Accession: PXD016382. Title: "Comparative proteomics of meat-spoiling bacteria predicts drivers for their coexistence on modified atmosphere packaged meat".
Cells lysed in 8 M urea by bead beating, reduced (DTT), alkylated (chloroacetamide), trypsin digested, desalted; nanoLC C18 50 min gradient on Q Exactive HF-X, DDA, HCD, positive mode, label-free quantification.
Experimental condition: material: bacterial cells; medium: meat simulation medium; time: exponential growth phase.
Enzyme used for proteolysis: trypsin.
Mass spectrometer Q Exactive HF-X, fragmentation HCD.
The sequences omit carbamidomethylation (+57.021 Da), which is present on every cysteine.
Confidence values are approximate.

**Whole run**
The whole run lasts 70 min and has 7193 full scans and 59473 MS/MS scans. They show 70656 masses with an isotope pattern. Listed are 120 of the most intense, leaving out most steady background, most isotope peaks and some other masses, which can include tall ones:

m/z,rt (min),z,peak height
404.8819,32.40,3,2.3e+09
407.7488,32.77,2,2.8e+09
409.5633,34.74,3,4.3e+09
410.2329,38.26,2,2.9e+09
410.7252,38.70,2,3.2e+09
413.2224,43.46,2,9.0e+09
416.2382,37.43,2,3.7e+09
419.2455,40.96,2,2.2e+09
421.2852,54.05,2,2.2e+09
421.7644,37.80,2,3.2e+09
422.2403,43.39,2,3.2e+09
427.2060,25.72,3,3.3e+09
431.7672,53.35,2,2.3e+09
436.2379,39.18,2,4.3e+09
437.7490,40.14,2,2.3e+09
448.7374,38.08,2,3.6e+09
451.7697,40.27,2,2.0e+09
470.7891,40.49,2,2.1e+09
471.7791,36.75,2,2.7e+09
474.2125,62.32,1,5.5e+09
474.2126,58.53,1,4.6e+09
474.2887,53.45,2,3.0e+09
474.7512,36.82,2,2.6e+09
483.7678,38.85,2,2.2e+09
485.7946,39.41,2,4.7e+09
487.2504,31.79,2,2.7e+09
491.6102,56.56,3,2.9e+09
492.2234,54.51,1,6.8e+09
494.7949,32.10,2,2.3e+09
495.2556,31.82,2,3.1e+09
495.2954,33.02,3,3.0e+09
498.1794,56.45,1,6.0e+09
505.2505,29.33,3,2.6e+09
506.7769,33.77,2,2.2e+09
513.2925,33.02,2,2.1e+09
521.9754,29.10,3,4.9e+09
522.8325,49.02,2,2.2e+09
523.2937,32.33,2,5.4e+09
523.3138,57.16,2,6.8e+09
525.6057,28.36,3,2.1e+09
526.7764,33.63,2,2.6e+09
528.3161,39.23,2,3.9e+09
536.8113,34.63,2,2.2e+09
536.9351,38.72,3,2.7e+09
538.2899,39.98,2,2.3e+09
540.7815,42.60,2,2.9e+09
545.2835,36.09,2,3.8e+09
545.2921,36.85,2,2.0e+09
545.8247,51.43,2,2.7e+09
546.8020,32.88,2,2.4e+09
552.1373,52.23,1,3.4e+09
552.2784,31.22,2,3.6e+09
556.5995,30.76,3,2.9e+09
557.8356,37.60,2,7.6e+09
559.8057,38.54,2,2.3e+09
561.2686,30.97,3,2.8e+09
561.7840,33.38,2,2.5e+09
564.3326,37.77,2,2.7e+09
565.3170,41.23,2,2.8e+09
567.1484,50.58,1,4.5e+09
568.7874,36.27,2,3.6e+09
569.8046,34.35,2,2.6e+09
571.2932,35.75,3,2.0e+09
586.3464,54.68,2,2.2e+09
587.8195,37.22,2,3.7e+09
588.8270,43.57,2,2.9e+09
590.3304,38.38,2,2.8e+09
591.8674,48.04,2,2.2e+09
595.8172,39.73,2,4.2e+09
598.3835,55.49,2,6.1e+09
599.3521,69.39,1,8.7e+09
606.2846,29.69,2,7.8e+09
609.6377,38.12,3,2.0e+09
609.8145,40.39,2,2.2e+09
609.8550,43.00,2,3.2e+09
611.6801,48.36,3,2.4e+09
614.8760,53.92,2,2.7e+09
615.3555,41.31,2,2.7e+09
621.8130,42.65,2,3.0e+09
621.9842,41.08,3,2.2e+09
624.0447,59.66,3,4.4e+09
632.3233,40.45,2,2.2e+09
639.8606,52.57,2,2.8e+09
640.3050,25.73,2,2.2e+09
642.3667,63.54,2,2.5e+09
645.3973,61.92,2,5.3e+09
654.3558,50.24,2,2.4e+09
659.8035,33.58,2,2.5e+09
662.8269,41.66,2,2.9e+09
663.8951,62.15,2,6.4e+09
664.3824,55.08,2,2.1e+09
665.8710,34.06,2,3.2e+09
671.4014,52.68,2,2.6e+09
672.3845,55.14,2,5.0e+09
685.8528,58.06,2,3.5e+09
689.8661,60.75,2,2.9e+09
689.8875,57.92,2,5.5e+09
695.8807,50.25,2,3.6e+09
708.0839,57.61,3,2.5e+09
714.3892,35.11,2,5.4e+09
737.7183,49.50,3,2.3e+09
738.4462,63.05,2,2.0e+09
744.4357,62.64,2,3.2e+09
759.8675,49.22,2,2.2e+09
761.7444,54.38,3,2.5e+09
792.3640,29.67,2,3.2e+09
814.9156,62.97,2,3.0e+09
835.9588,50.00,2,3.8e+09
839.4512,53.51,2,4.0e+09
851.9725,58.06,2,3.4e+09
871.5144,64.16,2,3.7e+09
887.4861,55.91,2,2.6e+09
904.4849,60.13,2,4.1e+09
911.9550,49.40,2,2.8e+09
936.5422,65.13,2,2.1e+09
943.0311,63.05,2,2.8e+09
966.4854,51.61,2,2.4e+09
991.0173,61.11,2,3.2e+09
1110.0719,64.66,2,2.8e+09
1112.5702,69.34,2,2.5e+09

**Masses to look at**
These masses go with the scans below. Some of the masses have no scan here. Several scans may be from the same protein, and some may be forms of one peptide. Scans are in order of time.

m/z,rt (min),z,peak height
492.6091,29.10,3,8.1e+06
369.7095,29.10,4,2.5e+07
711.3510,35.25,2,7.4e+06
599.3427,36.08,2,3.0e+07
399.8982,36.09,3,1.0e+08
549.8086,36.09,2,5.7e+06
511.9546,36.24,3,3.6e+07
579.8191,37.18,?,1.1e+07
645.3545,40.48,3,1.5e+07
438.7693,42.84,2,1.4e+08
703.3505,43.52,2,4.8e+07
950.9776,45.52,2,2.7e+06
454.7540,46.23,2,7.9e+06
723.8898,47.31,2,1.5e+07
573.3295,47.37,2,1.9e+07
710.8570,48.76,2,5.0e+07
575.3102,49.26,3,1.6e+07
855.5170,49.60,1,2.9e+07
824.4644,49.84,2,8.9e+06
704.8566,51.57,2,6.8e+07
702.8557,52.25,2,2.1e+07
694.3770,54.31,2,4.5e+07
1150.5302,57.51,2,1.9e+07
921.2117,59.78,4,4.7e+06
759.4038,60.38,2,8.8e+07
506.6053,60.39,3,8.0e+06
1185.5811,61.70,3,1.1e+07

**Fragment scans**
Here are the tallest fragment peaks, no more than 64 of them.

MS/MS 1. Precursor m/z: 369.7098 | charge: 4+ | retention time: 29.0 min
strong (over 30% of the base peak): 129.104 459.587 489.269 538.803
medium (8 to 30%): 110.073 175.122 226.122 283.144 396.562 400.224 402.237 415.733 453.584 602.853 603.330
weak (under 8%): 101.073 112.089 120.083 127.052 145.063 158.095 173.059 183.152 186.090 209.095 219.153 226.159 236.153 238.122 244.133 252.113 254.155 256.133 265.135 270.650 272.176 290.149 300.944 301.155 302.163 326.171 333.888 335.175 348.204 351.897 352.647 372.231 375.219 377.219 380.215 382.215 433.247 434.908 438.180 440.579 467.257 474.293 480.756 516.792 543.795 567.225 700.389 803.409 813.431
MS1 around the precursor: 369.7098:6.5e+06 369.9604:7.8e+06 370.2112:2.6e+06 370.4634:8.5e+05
Proposed sequence: VGDKVFARPETTR (firm, 99%)
From: NADPH:quinone reductase (CKN69_06035, A0A2R8A2Q5)
Peak annotations: y8++ 489.269, y9++ 538.803, a2 129.104, y12+++ 459.587, y7++ 415.733, y10+++ 402.237, y10++ 602.853, b4 400.224, y1 175.122, b4-H2O 382.215, Imm-F 120.083, y11+++ 440.579, a3 244.133, a4 372.231, int. GDK 301.155, y6++ 380.215, int. GD 173.059, int. GD-CO 145.063, y3 377.219, y8-NH3++ 480.756, y5++ 302.163, int. FAR 375.219, y7-NH3 813.431, int. VFAR 474.293, y1-NH3 158.095, Imm-R-NH3 112.089

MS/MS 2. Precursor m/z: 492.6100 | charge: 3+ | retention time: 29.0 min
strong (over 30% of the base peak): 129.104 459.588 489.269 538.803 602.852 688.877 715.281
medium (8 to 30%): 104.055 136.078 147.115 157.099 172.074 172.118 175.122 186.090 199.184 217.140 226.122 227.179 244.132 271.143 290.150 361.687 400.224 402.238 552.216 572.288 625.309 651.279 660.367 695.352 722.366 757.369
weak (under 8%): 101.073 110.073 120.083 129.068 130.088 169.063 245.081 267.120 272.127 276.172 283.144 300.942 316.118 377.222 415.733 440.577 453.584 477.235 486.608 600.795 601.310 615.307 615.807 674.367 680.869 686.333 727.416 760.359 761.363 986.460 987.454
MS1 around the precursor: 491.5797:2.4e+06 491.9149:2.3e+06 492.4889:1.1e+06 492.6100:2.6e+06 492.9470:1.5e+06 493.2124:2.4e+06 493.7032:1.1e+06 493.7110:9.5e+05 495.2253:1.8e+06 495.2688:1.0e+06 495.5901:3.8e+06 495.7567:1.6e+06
The same neutral mass as scan 1, at another charge and at about the same time. The peaks in common include that scan's y3, y7++, y8++, y9++, y10++, y10+++, y11+++ and y12+++.
Proposed sequence: VGDKVFARPETTR (firm, 99%)
From: NADPH:quinone reductase (CKN69_06035, A0A2R8A2Q5)
Peak annotations: a2 129.104, y12++ 688.877, y9++ 538.803, y8++ 489.269, y12+++ 459.588, y10++ 602.852, y11++ 660.367, y1 175.122, b2 157.099, y10+++ 402.238, a3 244.132, b4 400.224, Imm-F 120.083, y7++ 415.733, y2 276.172, y11+++ 440.577, precursor-H2O+++ 486.608, b3 272.127, y3 377.222

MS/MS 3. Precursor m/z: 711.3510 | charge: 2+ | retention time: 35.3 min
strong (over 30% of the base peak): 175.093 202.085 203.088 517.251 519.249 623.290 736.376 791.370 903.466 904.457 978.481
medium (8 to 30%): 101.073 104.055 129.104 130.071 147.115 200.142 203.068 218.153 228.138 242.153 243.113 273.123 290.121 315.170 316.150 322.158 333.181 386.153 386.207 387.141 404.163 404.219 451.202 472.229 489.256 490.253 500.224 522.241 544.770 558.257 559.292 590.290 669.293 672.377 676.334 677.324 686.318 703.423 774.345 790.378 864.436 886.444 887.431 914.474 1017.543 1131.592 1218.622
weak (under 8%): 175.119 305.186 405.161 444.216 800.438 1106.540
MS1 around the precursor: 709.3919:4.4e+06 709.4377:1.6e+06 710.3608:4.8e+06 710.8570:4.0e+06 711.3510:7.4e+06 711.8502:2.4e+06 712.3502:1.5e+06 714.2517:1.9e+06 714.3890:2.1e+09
Proposed sequence: SDLQNQITAEM(ox)R (firm, 99%)
From: NH(3)-dependent NAD(+) synthetase (nadE, A0A7Z8D0T2)
Peak annotations: y5 623.290, y8 978.481, y6 736.376, Imm-M 104.055, y4 522.241, y7 864.436, y5-CH4SO 559.292, b3 316.150, y6-CH4SO 672.377, y3 451.202, y2 322.158, Imm-Q 101.073, b6-NH3 669.293, b5 558.257, b6 686.318, y9-H2O++ 544.770, b2 203.068, y1 175.119, y9 1106.540, b4 444.216, y7-CH4SO 800.438

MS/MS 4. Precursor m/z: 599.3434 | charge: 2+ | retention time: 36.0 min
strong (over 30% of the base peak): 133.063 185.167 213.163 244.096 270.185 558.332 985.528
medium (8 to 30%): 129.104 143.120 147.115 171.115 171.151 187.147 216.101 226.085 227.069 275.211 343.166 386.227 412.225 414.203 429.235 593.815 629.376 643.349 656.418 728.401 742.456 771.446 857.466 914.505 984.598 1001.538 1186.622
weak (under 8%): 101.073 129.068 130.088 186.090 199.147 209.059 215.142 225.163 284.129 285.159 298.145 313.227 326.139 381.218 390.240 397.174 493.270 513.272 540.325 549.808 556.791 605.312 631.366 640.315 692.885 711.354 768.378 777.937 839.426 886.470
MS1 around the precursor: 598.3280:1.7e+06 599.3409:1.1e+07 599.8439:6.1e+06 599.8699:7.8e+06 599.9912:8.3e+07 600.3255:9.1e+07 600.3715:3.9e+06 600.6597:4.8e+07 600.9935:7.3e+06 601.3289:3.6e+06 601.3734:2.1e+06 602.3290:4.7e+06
Proposed sequence: VLGAPEHLYAK (firm, 99%)
From: NH(3)-dependent NAD(+) synthetase (nadE, A0A7Z8D0T2)
Peak annotations: a2 185.167, b3 270.185, y9 985.528, b2 213.163, y7 857.466, y1-H2O 129.104, y7++ 429.235, y1 147.115, y9++ 493.270, y10++ 549.808, y1-NH3 130.088, int. PEHLYA 711.354, y3 381.218, y5 631.366, int. APE 298.145, int. PEHLY 640.315
Probable co-eluting peptide: DQVAVVGQSGDLAPADKK, charge 3, m/z 599.99; its peaks: b2 244.096, y2 275.211, b3 343.166, y3 390.240, b4 414.203, b5 513.272, y5 558.332, y7 742.456, y9 914.505, y10 1001.538, y12 1186.622

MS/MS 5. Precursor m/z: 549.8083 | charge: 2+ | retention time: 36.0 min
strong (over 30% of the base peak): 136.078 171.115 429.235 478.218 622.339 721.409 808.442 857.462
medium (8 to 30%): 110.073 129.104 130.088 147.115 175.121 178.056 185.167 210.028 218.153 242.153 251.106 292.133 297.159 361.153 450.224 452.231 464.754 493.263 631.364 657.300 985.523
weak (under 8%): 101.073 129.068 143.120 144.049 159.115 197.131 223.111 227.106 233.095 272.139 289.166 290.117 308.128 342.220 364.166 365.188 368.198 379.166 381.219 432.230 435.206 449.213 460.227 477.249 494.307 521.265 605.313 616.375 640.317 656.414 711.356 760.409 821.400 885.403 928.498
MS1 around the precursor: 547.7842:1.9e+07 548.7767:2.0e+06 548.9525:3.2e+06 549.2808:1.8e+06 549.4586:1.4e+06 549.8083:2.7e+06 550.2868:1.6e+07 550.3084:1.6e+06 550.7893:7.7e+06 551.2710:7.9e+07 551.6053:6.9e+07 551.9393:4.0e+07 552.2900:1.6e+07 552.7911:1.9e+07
Against scan 4, the neutral mass is about 99.07 Da lighter. The two peak together, so the shorter may have broken off the longer in the ion source. Shared peaks include that scan's y1, y3, y5, y7, y7++, y9 and y9++. Shifted by that mass: scan 4's b3 to 171.115 (b2 here).
Proposed sequence: LGAPEHLYAK (firm, 99%)
From: NH(3)-dependent NAD(+) synthetase (nadE, A0A7Z8D0T2)
Peak annotations: Imm-Y 136.078, y7++ 429.235, b2 171.115, y7 857.462, y1-H2O 129.104, y1 147.115, y9 985.523, y8++ 464.754, y5 631.364, Imm-H 110.073, b3 242.153, y1-NH3 130.088, y2 218.153, y9++ 493.263, b8-H2O++ 432.230, int. PEHLYA 711.356, a2 143.120, int. GA-CO 101.073, b6 605.313, y3 381.219, y6 760.409, int. APEH 435.206, int. PE 227.106, int. PEHLY 640.317, int. GA 129.068, y4 494.307, y8 928.498, int. PEH 364.166, int. PEHL 477.249

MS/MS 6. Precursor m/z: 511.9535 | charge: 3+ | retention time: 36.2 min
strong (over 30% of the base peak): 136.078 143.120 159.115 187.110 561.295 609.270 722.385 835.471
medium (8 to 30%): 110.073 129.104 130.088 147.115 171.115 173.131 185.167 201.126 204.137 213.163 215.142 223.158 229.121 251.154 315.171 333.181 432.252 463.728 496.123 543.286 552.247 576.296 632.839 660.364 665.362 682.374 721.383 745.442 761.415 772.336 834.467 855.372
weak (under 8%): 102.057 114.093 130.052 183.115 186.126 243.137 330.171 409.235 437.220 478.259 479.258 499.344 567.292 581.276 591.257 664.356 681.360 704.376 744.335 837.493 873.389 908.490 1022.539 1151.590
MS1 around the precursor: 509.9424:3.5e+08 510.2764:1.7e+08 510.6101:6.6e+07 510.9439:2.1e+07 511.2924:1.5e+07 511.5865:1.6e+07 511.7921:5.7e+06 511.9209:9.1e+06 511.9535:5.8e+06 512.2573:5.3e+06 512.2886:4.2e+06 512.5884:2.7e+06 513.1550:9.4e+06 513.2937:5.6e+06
Proposed sequence: AVVIENYGGKDQLK (good, 90%)
From: NADPH:quinone reductase (CKN69_06035, A0A2R8A2Q5)
Peak annotations: Imm-Y 136.078, a2 143.120, b2 171.115, y1-H2O 129.104, y1 147.115, y11++ 632.839, y10++ 576.296, y12++ 682.374, y1-NH3 130.088, y9 1022.539, y10-H2O++ 567.292, Imm-E 102.057, y8 908.490, y10 1151.590
Probable co-eluting peptide: HIGEDGYTVEVEGK, charge 3, m/z 511.58; its peaks: y2 204.137, b2 251.154, y3 333.181, y4 432.252, b4 437.220, b5 552.247, y5 561.295, b6 609.270, y6 660.364, y7 761.415, b7 772.336, b8 873.389

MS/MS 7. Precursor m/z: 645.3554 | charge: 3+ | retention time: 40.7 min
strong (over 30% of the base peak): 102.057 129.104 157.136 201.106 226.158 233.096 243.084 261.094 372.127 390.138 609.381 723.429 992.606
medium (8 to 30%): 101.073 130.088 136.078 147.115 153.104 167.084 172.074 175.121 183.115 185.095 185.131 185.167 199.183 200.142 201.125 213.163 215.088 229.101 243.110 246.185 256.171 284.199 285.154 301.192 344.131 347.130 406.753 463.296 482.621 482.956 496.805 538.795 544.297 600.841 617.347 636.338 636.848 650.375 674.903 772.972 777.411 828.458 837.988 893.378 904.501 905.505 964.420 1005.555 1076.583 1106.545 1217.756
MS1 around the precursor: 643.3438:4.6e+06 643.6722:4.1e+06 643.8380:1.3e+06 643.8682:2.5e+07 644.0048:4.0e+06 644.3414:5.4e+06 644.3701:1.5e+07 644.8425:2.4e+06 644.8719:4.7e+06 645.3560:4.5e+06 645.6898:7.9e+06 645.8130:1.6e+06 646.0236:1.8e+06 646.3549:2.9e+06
Proposed sequence: EMEVPMPKPTAHQVIVK (firm, 99%)
From: NADPH:quinone reductase (CKN69_06035, A0A2R8A2Q5)
Peak annotations: y13++ 723.429, int. PK 226.158, y1-H2O 129.104, y11++ 609.381, b3-H2O 372.127, y9 992.606, b2-H2O 243.084, b3 390.138, a2 233.096, a1 102.057, b2 261.094, y1 147.115, y9++ 496.805, int. VI-CO 185.167, int. VI 213.163, y11 1217.756, y2 246.185, Imm-Q 101.073, y12++ 674.903, y1-NH3 130.088

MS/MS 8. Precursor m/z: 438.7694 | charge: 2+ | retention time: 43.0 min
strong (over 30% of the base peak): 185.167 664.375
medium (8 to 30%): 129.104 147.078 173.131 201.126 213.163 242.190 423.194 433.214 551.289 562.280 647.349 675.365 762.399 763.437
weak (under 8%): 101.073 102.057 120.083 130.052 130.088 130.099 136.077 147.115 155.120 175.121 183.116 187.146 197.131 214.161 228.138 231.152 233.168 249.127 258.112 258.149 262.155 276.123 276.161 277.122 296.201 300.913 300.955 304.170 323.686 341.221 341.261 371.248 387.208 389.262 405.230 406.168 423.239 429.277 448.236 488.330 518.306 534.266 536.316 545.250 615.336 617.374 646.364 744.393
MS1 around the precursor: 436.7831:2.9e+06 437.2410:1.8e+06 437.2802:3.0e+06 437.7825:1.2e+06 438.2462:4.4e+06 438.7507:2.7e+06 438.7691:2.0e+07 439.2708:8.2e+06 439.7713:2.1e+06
Proposed sequence: IVIKFEQ (tentative, 60%) or LVQIFEK (tentative, 40%)
From: NADPH:quinone reductase (CKN69_06035, A0A2R8A2Q5), if the peptide is right
Peak annotations (top candidate): a2 185.167, y5 664.375, b2 213.163, y1 147.078, y4 551.289, int. IK 242.190, y5-NH3 647.349, y3 423.194, int. IKF 389.262, int. FE 277.122, Imm-F 120.083, y1-NH3 130.052, int. IKFE 518.306, y5-H2O 646.364, y2-H2O 258.112, int. VIKF 488.330, Imm-Q 101.073, y2 276.123, y3-NH3 406.168, int. VIK 341.261, y4-NH3 534.266, int. FE-CO 249.127, Imm-E 102.057, y5-H2O++ 323.686
Probable co-eluting peptide: LSINWSR, charge 2, m/z 438.25; its peaks: y1 175.121, b2 201.126, y2 262.155, y3 448.236, y4 562.280, y5 675.365, y6 762.399

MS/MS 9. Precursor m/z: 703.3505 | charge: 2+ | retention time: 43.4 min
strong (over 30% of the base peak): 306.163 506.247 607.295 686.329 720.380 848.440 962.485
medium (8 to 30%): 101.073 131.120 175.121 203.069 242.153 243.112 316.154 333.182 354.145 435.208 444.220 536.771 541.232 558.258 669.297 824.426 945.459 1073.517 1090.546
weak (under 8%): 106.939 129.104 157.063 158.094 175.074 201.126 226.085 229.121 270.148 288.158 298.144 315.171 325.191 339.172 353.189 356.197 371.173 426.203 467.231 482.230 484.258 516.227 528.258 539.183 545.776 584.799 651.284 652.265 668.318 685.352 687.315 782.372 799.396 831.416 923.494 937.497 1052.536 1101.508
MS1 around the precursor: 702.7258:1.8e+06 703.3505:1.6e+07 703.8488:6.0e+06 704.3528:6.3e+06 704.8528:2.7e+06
Compared with scan 3, the neutral mass is about 16.00 Da lighter. Shared peaks include scan 3's b2, b3, b4, b5 and y1. Moved by the same mass: scan 3's y2 to 306.163, y3 to 435.208, y4 to 506.247, y5 to 607.295, y6 to 720.380.
Proposed sequence: SDLQNQITAEMR (firm, 99%)
From: NH(3)-dependent NAD(+) synthetase (nadE, A0A7Z8D0T2)
Peak annotations: y5 607.295, y8 962.485, y6 720.380, y7 848.440, y2 306.163, y4 506.247, int. LQ 242.153, b3 316.154, y9 1090.546, y1 175.121, y3 435.208, b2 203.069, y9-H2O++ 536.771, b4 444.220, y9-NH3 1073.517, int. QN 243.112, Imm-Q 101.073, y8-NH3 945.459, b6-NH3 669.297, b5 558.258, b5-NH3 541.232, b3-H2O 298.144, int. LQN 356.197, b4-H2O 426.203, y7-NH3 831.416, a3 288.158, int. LQNQ 484.258, int. DL-CO 201.126, int. QNQ 371.173, a2 175.074, y9++ 545.776, y1-NH3 158.094, int. DL 229.121, b7-NH3 782.372

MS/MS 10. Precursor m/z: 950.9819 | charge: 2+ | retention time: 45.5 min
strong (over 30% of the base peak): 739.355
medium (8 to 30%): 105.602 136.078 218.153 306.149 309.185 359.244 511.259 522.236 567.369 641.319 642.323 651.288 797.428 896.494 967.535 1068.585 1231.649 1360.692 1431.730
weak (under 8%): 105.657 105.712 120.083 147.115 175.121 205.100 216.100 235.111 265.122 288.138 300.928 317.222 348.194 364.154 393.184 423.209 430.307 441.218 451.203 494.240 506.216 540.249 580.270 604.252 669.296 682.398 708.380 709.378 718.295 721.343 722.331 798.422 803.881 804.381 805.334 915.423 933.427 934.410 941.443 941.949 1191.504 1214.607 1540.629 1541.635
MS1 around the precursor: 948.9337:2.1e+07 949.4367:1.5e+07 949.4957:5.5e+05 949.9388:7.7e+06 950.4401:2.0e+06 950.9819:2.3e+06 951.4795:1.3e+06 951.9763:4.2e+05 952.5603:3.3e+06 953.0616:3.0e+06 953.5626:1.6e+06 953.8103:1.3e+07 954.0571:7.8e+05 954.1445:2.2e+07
Proposed sequence: FGTYAEYTAVDDHLVAK with an M+1 precursor (good, 90%)
From: NADPH:quinone reductase (CKN69_06035, A0A2R8A2Q5)
Peak annotations: y10 1068.585, y11 1231.649, y12 1360.692, y9 967.535, b3 306.149, y8 896.494, y13 1431.730, y2 218.153, y5 567.369, y7 797.428, b6-H2O 651.288, Imm-Y 136.078, b5-H2O 522.236, b3-H2O 288.138, Imm-F 120.083, y3 317.222, y6 682.398, int. YAE 364.154, int. GTYA 393.184, y1 147.115, b4-H2O 451.203, b2 205.100, b5 540.249, int. TY 265.122, int. YA 235.111, b6 669.296, y4 430.307

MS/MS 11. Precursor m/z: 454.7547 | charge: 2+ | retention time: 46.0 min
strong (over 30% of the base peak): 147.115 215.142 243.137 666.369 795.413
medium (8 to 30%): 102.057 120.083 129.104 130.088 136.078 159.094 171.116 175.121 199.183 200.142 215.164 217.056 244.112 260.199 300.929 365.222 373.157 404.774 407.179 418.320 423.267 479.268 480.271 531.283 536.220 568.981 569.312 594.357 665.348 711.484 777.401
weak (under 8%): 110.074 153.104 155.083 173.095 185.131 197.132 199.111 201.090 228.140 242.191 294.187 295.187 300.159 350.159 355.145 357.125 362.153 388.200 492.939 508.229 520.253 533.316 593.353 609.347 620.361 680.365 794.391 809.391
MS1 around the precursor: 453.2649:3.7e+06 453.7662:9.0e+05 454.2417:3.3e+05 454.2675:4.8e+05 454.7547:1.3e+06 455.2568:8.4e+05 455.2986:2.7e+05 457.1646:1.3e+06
Proposed sequence: IEGWYLK (firm, 99%)
From: NH(3)-dependent NAD(+) synthetase (nadE, A0A7Z8D0T2)
Peak annotations: a2 215.142, y6 795.413, y5 666.369, b2 243.137, y1 147.115, int. GWY 407.179, y2 260.199, int. GW 244.112, y1-H2O 129.104, Imm-Y 136.078, y3 423.267, int. EGW 373.157, y6-H2O 777.401, y1-NH3 130.088, Imm-W 159.094, Imm-E 102.057, int. EGWY 536.220, int. EGW-H2O 355.145, y4 609.347, y2-H2O 242.191, b3 300.159

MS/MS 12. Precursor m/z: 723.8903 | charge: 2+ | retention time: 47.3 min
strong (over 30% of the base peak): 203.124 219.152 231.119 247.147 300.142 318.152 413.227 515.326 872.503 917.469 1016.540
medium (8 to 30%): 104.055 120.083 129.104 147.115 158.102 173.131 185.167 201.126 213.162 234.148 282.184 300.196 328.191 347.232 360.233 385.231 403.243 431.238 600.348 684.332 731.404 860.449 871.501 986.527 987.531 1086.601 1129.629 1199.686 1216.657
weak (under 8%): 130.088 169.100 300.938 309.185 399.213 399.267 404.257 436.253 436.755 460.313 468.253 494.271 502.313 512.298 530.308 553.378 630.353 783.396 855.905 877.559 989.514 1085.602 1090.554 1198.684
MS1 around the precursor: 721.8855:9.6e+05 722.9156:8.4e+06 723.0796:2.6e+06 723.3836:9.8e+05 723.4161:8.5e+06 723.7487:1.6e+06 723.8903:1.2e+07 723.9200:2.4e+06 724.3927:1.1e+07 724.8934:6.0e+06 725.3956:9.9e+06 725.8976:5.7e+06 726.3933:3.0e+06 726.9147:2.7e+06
Proposed sequence: MVSIVGETDPALSK (firm, 99%)
From: NADPH:quinone reductase (CKN69_06035, A0A2R8A2Q5)
Peak annotations: y9 917.469, y5 515.326, a2 203.124, y10 1016.540, b3-H2O 300.142, b2 231.119, b3 318.152, b4-H2O 413.227, y12 1216.657, int. SI-CO 173.131, int. SI 201.126, b4 431.238, int. IV-CO 185.167, y7 731.404, y8 860.449, int. VSI 300.196, a4 403.243, Imm-M 104.055, y2 234.148, int. PAL 282.184, int. IV 213.162, y3 347.232, y1-H2O 129.104, y1 147.115, y11 1129.629, y6 630.353, b5 530.308, a5 502.313, y1-NH3 130.088, b5-H2O 512.298, int. VSIV 399.267, int. PA 169.100

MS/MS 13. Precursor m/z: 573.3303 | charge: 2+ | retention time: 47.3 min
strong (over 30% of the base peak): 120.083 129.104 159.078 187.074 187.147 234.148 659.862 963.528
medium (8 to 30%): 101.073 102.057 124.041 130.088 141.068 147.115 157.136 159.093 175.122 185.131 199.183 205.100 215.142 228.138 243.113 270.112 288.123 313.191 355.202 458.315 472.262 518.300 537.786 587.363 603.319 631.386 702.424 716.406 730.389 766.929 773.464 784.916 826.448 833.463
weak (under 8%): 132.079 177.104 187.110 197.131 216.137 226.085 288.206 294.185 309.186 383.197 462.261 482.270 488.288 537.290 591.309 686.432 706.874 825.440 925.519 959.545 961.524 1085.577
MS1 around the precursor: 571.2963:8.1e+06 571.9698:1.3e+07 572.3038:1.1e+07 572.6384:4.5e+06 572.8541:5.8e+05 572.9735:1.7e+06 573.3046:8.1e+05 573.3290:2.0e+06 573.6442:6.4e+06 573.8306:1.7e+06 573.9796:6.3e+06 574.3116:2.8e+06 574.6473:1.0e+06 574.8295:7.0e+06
Proposed sequence: LAQMAITELR (good, 90%)
From: a variant or close relative of NH(3)-dependent NAD(+) synthetase (nadE, A0A7Z8D0T2)
Peak annotations: y6 702.424, y7 833.463, Imm-Q 101.073, y8-H2O++ 472.262, y4 518.300, y1 175.122, Imm-E 102.057, y5 631.386, b3 313.191, a2 157.136, b2 185.131, y8 961.524, y2 288.206
Probable co-eluting peptide: VSWSVVAAAGAK, charge 2, m/z 573.33; its peaks: y1 147.115, b2 187.110, y6 488.288, y7 587.363, y8 686.432, y9 773.464, y10 959.545

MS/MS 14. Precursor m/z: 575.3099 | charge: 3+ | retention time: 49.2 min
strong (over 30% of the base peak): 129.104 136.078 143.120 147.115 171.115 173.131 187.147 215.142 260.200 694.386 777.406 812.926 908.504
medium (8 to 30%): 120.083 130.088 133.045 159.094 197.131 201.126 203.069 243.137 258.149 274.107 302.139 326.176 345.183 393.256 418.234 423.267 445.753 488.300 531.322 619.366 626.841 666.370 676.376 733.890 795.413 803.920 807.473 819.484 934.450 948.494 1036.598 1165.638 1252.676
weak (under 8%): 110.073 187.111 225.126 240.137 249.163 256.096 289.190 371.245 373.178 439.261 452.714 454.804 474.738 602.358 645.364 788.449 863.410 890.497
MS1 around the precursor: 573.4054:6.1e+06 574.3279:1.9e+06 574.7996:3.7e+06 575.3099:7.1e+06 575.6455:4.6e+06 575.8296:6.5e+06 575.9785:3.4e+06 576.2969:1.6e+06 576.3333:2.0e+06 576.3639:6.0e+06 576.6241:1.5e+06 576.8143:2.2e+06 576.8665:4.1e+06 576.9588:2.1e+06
Against scan 11, this peptide measures about 815.41 Da heavier. Recurring here: that scan's y1, y2, y3, y5 and y6.
Proposed sequence: VASDVSEKIEGWYLK (firm, 99%)
From: NH(3)-dependent NAD(+) synthetase (nadE, A0A7Z8D0T2)
Peak annotations: a2 143.120, y13++ 777.406, y14++ 812.926, b2 171.115, y1-H2O 129.104, y7 908.504, y1 147.115, y2 260.200, Imm-Y 136.078, y11++ 676.376, y6 795.413, y1-NH3 130.088, y5 666.370, y10 1252.676, y10++ 626.841, y3 423.267, y8 1036.598, int. ASD 274.107, y12++ 733.890, y14-H2O++ 803.920, Imm-W 159.094, b3 258.149, a4 345.183, y7-H2O++ 445.753, int. SDV 302.139, int. SD 203.069, y9 1165.638, int. ASD-H2O 256.096, int. VS 187.111, b3-H2O 240.137, b4 373.178, y7-H2O 890.497
Probable co-eluting peptide: ELTIYIEAAK, charge 2, m/z 575.83; its peaks: b2 243.137, y3 289.190, y4 418.234, y5 531.322, y6 694.386, y7 807.473

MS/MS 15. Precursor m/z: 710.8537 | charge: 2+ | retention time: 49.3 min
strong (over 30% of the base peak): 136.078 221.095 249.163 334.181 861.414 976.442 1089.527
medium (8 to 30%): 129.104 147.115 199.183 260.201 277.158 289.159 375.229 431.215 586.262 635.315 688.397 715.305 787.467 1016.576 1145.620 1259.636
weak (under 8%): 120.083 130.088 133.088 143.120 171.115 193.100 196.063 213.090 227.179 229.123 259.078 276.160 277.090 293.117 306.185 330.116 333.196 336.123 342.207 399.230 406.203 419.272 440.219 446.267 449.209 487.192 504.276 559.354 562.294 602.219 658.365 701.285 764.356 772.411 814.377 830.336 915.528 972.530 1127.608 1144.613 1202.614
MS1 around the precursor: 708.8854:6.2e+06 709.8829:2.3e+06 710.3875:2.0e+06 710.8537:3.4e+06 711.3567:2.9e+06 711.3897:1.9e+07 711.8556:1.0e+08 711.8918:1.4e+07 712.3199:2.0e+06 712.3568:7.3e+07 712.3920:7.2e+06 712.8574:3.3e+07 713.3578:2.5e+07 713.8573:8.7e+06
Proposed sequence: EM(ox)ATSINPIDWK (good, 90%)
From: NADPH:quinone reductase (CKN69_06035, A0A2R8A2Q5)
Peak annotations: y1 147.115, y1-H2O 129.104, y5 658.365, b2-H2O 259.078, y2 333.196, y6 772.411, y8 972.530, b2-CH4SO 213.090, b3-H2O 330.116, y1-NH3 130.088, y10 1144.613, b2 277.090
Probable co-eluting peptide: LYETQVELADLK, charge 2, m/z 711.39; its peaks: y2 260.201, b2 277.158, y3 375.229, b3 406.203, y4 446.267, y5 559.354, b5 635.315, y6 688.397, y7 787.467, y8 915.528, y9 1016.576, y10 1145.620

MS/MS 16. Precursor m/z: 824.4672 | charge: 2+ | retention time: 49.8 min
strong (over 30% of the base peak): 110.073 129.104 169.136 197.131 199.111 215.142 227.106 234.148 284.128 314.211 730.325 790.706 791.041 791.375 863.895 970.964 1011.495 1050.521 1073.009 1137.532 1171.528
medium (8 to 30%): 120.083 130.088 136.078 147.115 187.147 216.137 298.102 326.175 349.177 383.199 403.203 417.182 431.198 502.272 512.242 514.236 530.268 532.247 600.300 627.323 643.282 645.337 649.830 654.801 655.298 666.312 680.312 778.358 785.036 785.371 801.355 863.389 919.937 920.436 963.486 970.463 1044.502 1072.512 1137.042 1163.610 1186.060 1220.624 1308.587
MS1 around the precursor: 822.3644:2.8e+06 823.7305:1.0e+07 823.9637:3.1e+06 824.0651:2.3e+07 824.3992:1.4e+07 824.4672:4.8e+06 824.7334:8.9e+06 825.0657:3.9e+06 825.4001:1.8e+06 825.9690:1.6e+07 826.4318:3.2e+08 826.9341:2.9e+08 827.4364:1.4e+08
Proposed sequence: TLVLGISGGQDSTLTGK with an M+1 precursor (good, 90%)
From: NH(3)-dependent NAD(+) synthetase (nadE, A0A7Z8D0T2)
Peak annotations: b2-H2O 197.131, b2 215.142, y11 1050.521, b3 314.211, y1-H2O 129.104, y1 147.115, y13 1220.624, a2 187.147, y10 963.486, y1-NH3 130.088, y12 1163.610

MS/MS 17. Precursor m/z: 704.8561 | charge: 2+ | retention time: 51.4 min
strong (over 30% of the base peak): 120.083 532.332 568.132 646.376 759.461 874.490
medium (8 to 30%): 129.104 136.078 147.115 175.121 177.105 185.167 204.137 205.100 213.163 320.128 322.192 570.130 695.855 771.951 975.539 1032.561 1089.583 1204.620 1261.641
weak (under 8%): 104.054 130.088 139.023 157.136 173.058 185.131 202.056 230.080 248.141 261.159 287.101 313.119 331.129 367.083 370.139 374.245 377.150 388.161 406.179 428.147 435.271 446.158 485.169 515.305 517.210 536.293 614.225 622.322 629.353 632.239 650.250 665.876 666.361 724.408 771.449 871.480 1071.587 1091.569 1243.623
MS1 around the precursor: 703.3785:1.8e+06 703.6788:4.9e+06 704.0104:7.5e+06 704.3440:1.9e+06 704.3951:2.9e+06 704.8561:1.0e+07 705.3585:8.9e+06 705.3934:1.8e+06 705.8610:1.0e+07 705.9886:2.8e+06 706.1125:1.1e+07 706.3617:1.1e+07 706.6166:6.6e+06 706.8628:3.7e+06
Proposed sequence: FGDGGTDINPIFR (firm, 99%)
From: NH(3)-dependent NAD(+) synthetase (nadE, A0A7Z8D0T2)
Peak annotations: Imm-F 120.083, y4 532.332, y5 646.376, y7 874.490, y6 759.461, y10 1089.583, b2 205.100, y8 975.539, b3 320.128, y9 1032.561, y1 175.121, y2 322.192, y12 1261.641, y11 1204.620, a2 177.105, precursor-H2O++ 695.855, int. GDG 230.080, b7 650.250, b6-H2O 517.210, b7-H2O 632.239, b4 377.150, int. DGGT 331.129, int. GD 173.058, y4-NH3 515.305, y10-H2O++ 536.293, int. GDGG 287.101, y5-NH3 629.353, y12-H2O 1243.623

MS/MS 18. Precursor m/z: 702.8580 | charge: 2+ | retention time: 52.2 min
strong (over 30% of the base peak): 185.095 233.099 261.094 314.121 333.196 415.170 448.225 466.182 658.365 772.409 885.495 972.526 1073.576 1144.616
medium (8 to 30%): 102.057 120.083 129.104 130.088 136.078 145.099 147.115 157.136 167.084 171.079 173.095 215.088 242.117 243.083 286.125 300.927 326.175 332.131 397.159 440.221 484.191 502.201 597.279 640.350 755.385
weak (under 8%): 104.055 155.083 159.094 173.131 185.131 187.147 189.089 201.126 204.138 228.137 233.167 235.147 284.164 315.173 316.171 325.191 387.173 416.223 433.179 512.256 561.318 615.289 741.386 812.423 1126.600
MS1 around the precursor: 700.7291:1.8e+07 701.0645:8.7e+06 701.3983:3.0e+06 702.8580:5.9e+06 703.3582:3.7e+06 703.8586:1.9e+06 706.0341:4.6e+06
Against scan 15, the neutral mass is about 15.99 Da lighter. The peaks in common include that scan's y1, y2, y5, y6, y8 and y10. Moved by the same mass: that scan's b2 to 261.094.
Proposed sequence: EMATSINPIDWK (firm, 99%)
From: NADPH:quinone reductase (CKN69_06035, A0A2R8A2Q5)
Peak annotations: y5 658.365, a2 233.099, y6 772.409, y2 333.196, y8 972.526, b2 261.094, y10 1144.616, y9 1073.576, y3 448.225, y7 885.495, b4-H2O 415.170, b3-H2O 314.121, y1-H2O 129.104, int. PID 326.175, b2-H2O 243.083, y1 147.115, int. AT-CO 145.099, int. NPID 440.221, b3 332.131, int. AT 173.095, y1-NH3 130.088, y5-H2O 640.350, a1 102.057, b5-H2O 502.201, int. TS-H2O 171.079, y6-NH3 755.385, Imm-W 159.094, Imm-M 104.055, int. SI 201.126, int. AT-H2O 155.083, int. SI-CO 173.131, int. INP 325.191, int. IN 228.137, int. SIN 315.173, int. PIDW 512.256, b6-H2O 615.289, y2-NH3 316.171, y10-H2O 1126.600, int. TS 189.089, b4 433.179, int. TSIN 416.223

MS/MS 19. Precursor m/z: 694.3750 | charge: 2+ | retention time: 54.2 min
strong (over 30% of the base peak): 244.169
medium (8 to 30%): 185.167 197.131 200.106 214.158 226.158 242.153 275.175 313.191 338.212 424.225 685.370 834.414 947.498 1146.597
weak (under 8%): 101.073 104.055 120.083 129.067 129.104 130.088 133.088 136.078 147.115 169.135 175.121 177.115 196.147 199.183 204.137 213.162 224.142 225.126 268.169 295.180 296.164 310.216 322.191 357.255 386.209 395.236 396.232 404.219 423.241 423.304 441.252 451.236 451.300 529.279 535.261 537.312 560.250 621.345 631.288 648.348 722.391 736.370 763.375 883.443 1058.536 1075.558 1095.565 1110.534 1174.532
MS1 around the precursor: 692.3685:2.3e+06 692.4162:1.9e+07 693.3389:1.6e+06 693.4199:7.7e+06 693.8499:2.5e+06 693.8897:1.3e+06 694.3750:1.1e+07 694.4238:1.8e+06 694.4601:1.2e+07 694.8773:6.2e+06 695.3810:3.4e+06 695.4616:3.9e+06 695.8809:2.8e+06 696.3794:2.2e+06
Proposed sequence: QLAQIADLMEAGK (firm, 99%)
From: NADPH:quinone reductase (CKN69_06035, A0A2R8A2Q5)
Peak annotations: a2 214.158, y8 834.414, precursor-H2O++ 685.370, b3 313.191, y11 1146.597, y9 947.498, b2 242.153, int. AQ 200.106, b4-NH3 424.225, y3 275.175, y1-H2O 129.104, y7 763.375, b3-NH3 296.164, y1 147.115, y4 404.219, y6 648.348, y5 535.261, y2 204.137, y12-H2O++ 621.345, b2-H2O 224.142, a1 101.073, y10 1075.558, y10-NH3 1058.536, b4-H2O 423.241, b3-H2O 295.180, b2-NH3 225.126, b5-NH3 537.312, b4 441.252, y1-NH3 130.088, b7-H2O 722.391, y10-H2O++ 529.279, y4-H2O 386.209, Imm-M 104.055, b10-H2O 1095.565, int. AG 129.067
Probable co-eluting peptide: VLGSM(ox)FDGIEFR, charge 2, m/z 693.85; its peaks: y1 175.121, b2 213.162, y2 322.191, y3 451.236, y6 736.370, y7 883.443, y10 1174.532

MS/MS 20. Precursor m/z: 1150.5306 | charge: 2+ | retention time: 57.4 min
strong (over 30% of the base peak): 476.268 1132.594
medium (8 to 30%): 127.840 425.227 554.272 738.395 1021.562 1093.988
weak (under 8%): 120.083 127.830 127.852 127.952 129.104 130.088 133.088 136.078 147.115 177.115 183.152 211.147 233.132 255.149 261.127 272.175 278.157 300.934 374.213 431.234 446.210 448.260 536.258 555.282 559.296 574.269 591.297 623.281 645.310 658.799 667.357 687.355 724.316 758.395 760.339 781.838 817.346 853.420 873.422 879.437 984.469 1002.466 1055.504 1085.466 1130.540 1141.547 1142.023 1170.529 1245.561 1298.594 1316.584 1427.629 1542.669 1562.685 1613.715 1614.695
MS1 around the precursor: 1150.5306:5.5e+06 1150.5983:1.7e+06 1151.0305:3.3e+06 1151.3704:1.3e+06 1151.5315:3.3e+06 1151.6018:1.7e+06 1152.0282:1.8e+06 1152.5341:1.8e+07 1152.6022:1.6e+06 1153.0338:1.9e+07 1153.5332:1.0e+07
Proposed sequence: LPYGQQADEQDAMDAIEFMK (firm, 99%)
From: NH(3)-dependent NAD(+) synthetase (nadE, A0A7Z8D0T2)
Peak annotations: y4 554.272, y19++ 1093.988, y3 425.227, y6 738.395, y2 278.157, b6 687.355, b2 211.147, y14 1613.715, b5 559.296, y13 1542.669, precursor-NH3++ 1142.023, y1 147.115, y9 1055.504, b8 873.422, int. PYGQ 446.210, y5 667.357, a2 183.152, int. PYGQQ 574.269, Imm-Y 136.078, b7 758.395, y7 853.420, b3 374.213, y10 1170.529, b11 1245.561, y12 1427.629, y8 984.469, y11 1298.594, b9 1002.466, y1-H2O 129.104, b12 1316.584, y19-NH3++ 1085.466, y2-NH3 261.127, int. PYGQQA 645.310, Imm-F 120.083, b4 431.234, y4-H2O 536.258, y1-NH3 130.088

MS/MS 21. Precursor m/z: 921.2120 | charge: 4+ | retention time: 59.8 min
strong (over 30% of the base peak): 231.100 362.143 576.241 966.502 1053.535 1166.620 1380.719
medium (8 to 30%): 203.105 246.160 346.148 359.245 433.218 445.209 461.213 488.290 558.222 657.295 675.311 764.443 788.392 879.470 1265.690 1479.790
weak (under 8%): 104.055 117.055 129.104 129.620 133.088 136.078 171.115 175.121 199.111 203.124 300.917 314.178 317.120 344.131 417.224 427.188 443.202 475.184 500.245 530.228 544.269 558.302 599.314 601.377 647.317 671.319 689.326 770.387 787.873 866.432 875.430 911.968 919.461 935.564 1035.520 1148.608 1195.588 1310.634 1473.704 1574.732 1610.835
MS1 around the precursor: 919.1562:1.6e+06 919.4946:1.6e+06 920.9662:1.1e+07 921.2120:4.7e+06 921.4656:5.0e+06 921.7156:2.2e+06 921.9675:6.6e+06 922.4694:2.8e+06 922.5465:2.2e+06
Proposed sequence: TPTADLEDNKPGLADEVALGVTYDDIDDYLEGKK with an M+1 precursor (tentative, 60%)
From: NH(3)-dependent NAD(+) synthetase (nadE, A0A7Z8D0T2), if the peptide is right
Peak annotations: y11-NH3++ 647.317, b6 599.314, y11 1310.634, b18++ 919.461, b17-NH3++ 875.430, Imm-Y 136.078, y12 1473.704, y13 1574.732, a2 171.115, y1-H2O 129.104, y13++ 787.873, b2 199.111, y10 1195.588

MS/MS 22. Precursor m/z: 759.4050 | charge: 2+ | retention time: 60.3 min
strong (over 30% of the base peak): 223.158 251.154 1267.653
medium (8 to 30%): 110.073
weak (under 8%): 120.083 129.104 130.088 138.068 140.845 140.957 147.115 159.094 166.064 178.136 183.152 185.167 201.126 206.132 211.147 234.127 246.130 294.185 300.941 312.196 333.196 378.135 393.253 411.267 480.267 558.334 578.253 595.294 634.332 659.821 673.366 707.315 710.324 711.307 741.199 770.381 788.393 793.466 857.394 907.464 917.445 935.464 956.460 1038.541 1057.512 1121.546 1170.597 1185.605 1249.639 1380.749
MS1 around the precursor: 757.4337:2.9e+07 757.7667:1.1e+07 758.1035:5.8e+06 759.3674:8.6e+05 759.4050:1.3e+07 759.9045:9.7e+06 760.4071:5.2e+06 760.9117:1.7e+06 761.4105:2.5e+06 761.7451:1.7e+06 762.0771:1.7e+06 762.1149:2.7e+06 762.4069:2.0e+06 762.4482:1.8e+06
Proposed sequence: HLPITVFDDFWK (firm, 99%)
From: NH(3)-dependent NAD(+) synthetase (nadE, A0A7Z8D0T2)
Peak annotations: b2 251.154, a2 223.158, y10 1267.653, Imm-H 110.073, y8 1057.512, y6 857.394, y4 595.294, int. LP-CO 183.152, Imm-W 159.094, y3 480.267, int. LP 211.147, int. PIT 312.196, y2 333.196, y5 710.324, y7 956.460, y1 147.115, int. PITV 411.267, y10++ 634.332, y9 1170.597, int. PITVFD 673.366, y10-H2O 1249.639, Imm-F 120.083, y1-H2O 129.104, int. PIT-H2O 294.185, y1-NH3 130.088, b10 1185.605, y11 1380.749, b9 1038.541, int. FDD 378.135, int. PITVF 558.334, int. TV 201.126

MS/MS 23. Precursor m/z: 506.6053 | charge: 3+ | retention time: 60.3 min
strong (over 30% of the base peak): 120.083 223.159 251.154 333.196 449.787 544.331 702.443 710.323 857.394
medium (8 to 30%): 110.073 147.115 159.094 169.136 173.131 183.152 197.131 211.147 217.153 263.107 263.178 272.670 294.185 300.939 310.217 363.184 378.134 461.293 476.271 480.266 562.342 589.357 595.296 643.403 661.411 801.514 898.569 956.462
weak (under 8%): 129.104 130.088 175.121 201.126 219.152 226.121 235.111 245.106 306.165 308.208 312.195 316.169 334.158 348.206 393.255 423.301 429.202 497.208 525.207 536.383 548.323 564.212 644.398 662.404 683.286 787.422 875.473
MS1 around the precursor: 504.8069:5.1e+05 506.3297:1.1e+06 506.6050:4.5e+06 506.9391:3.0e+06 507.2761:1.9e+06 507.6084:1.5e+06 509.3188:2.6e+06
The same neutral mass as scan 22, in a different charge state and at about the same time. The peaks in common include that scan's b2, y1, y2, y3, y4, y5, y6 and y7.
Proposed sequence: HLPITVFDDFWK (firm, 99%)
From: NH(3)-dependent NAD(+) synthetase (nadE, A0A7Z8D0T2)
Peak annotations: Imm-F 120.083, b2 251.154, y6 857.394, b5-H2O 544.331, y5 710.323, y2 333.196, a2 223.159, b4 461.293, y4 595.296, Imm-H 110.073, int. FDD 378.134, Imm-W 159.094, b5 562.342, y3 480.266, b6-H2O 643.403, b5-H2O++ 272.670, int. PIT-H2O 294.185, y1 147.115, int. FD 263.107, b6 661.411, int. TV-CO 173.131, y7 956.462, int. FD-CO 235.111, int. PIT 312.195, y1-H2O 129.104, int. FDDF 525.207, y6++ 429.202, y1-NH3 130.088, int. TV 201.126, y2-NH3 316.169, int. FW 334.158, int. DDFW 564.212, b3 348.206
Probable co-eluting peptide: LPVLLLGMR, charge 2, m/z 506.33; its peaks: y1 175.121, b2 211.147, y2 306.165, b3 310.217, y3 363.184, b4 423.301, y4 476.271, y5 589.357, y6 702.443, y7 801.514, y8 898.569

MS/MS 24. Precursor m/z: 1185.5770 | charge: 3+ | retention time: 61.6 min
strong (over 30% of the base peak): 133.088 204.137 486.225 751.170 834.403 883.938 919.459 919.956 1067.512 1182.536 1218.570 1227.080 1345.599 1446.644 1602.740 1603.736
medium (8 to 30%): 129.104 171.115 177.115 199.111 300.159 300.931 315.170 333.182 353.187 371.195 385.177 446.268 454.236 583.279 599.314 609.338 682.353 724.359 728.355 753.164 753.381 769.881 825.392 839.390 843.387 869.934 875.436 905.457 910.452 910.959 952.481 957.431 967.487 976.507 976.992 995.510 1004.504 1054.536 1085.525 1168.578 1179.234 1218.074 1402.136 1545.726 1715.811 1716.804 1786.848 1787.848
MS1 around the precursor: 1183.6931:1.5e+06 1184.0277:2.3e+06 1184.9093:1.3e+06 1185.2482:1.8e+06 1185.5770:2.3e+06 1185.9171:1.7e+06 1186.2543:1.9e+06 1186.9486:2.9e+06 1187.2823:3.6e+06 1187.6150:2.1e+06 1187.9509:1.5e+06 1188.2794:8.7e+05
Proposed sequence: TPTADLEDNKPGLADEVALGVTYDDIDDYLEGK with an M+2 precursor (good, 85%) or TPTADLEDNKPGLADEVALGVTYDDLDDYLEGK with an M+2 precursor (speculative, 15%)
From: NH(3)-dependent NAD(+) synthetase (nadE, A0A7Z8D0T2)
Peak annotations (top candidate): y12 1446.644, y14 M+1 1603.736, y14 1602.740, b18++ M+1 919.956, y11 1345.599, y10 1182.536, b16++ 834.403, b18++ 919.459, y2 204.137, b5 486.225, b17++ 883.938, b10-H2O 1067.512, y7 839.390, b10 1085.525, b2 199.111, int. PGLAD 454.236, y5 609.338, y3 333.182, b8 843.387, y4 446.268, y1-H2O 129.104, b7 728.355, a2 171.115, int. PTAD 385.177, b18-H2O++ M+1 910.959, y6 724.359, y13 1545.726, b6 599.314, y15 M+1 1716.804, b15++ 769.881, b20++ 1004.504, y16 M+1 1787.848, b4 371.195, y8 952.481, b16-H2O++ 825.392, b4-H2O 353.187, b3 300.159, b19-NH3++ 967.487, b9 957.431, y3-H2O 315.170, b11-NH3++ 583.279, b18-H2O++ 910.452, y16 1786.848, y15 1715.811, b20-H2O++ 995.510, precursor-NH3+++ 1179.234

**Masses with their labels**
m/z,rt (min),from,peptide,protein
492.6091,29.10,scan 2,VGDKVFARPETTR,NADPH:quinone reductase (A0A2R8A2Q5)
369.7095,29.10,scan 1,VGDKVFARPETTR,NADPH:quinone reductase (A0A2R8A2Q5)
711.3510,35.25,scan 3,SDLQNQITAEM(ox)R,nadE
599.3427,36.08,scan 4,VLGAPEHLYAK,nadE
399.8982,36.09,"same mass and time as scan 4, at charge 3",VLGAPEHLYAK,nadE
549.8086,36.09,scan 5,LGAPEHLYAK,nadE
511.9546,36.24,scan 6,AVVIENYGGKDQLK,NADPH:quinone reductase (A0A2R8A2Q5)
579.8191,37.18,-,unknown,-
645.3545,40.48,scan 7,EMEVPMPKPTAHQVIVK,NADPH:quinone reductase (A0A2R8A2Q5)
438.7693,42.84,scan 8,IVIKFEQ (uncertain),"NADPH:quinone reductase (A0A2R8A2Q5), if the peptide is right"
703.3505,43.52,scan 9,SDLQNQITAEMR,nadE
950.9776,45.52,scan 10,FGTYAEYTAVDDHLVAK with an M+1 precursor,NADPH:quinone reductase (A0A2R8A2Q5)
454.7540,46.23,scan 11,IEGWYLK,nadE
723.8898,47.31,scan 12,MVSIVGETDPALSK,NADPH:quinone reductase (A0A2R8A2Q5)
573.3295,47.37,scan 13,LAQMAITELR,a variant or close relative of nadE
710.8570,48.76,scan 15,EM(ox)ATSINPIDWK,NADPH:quinone reductase (A0A2R8A2Q5)
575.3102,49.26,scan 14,VASDVSEKIEGWYLK,nadE
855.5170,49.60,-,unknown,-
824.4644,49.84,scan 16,TLVLGISGGQDSTLTGK with an M+1 precursor,nadE
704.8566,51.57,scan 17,FGDGGTDINPIFR,nadE
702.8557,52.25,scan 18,EMATSINPIDWK,NADPH:quinone reductase (A0A2R8A2Q5)
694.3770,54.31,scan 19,QLAQIADLMEAGK,NADPH:quinone reductase (A0A2R8A2Q5)
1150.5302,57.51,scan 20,LPYGQQADEQDAMDAIEFMK,nadE
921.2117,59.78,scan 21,TPTADLEDNKPGLADEVALGVTYDDIDDYLEGKK with an M+1 precursor (uncertain),"nadE, if the peptide is right"
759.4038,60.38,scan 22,HLPITVFDDFWK,nadE
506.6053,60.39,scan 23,HLPITVFDDFWK,nadE
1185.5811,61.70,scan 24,TPTADLEDNKPGLADEVALGVTYDDIDDYLEGK with an M+2 precursor,nadE

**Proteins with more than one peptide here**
- Scans 1, 2, 6, 7, 10, 12, 15, 18 and 19: 7 peptides of NADPH:quinone reductase (CKN69_06035, A0A2R8A2Q5). These scans cover residues 3-45, 83-112, 233-246 and 263-275 of its 313 residues. Scan 8 may belong here too.
- Scans 3, 4, 5, 9, 11, 13, 14, 16, 17, 20, 22, 23 and 24: 11 peptides of NH(3)-dependent NAD(+) synthetase (nadE, A0A7Z8D0T2) or of its close relatives. Scan 21 may belong here too.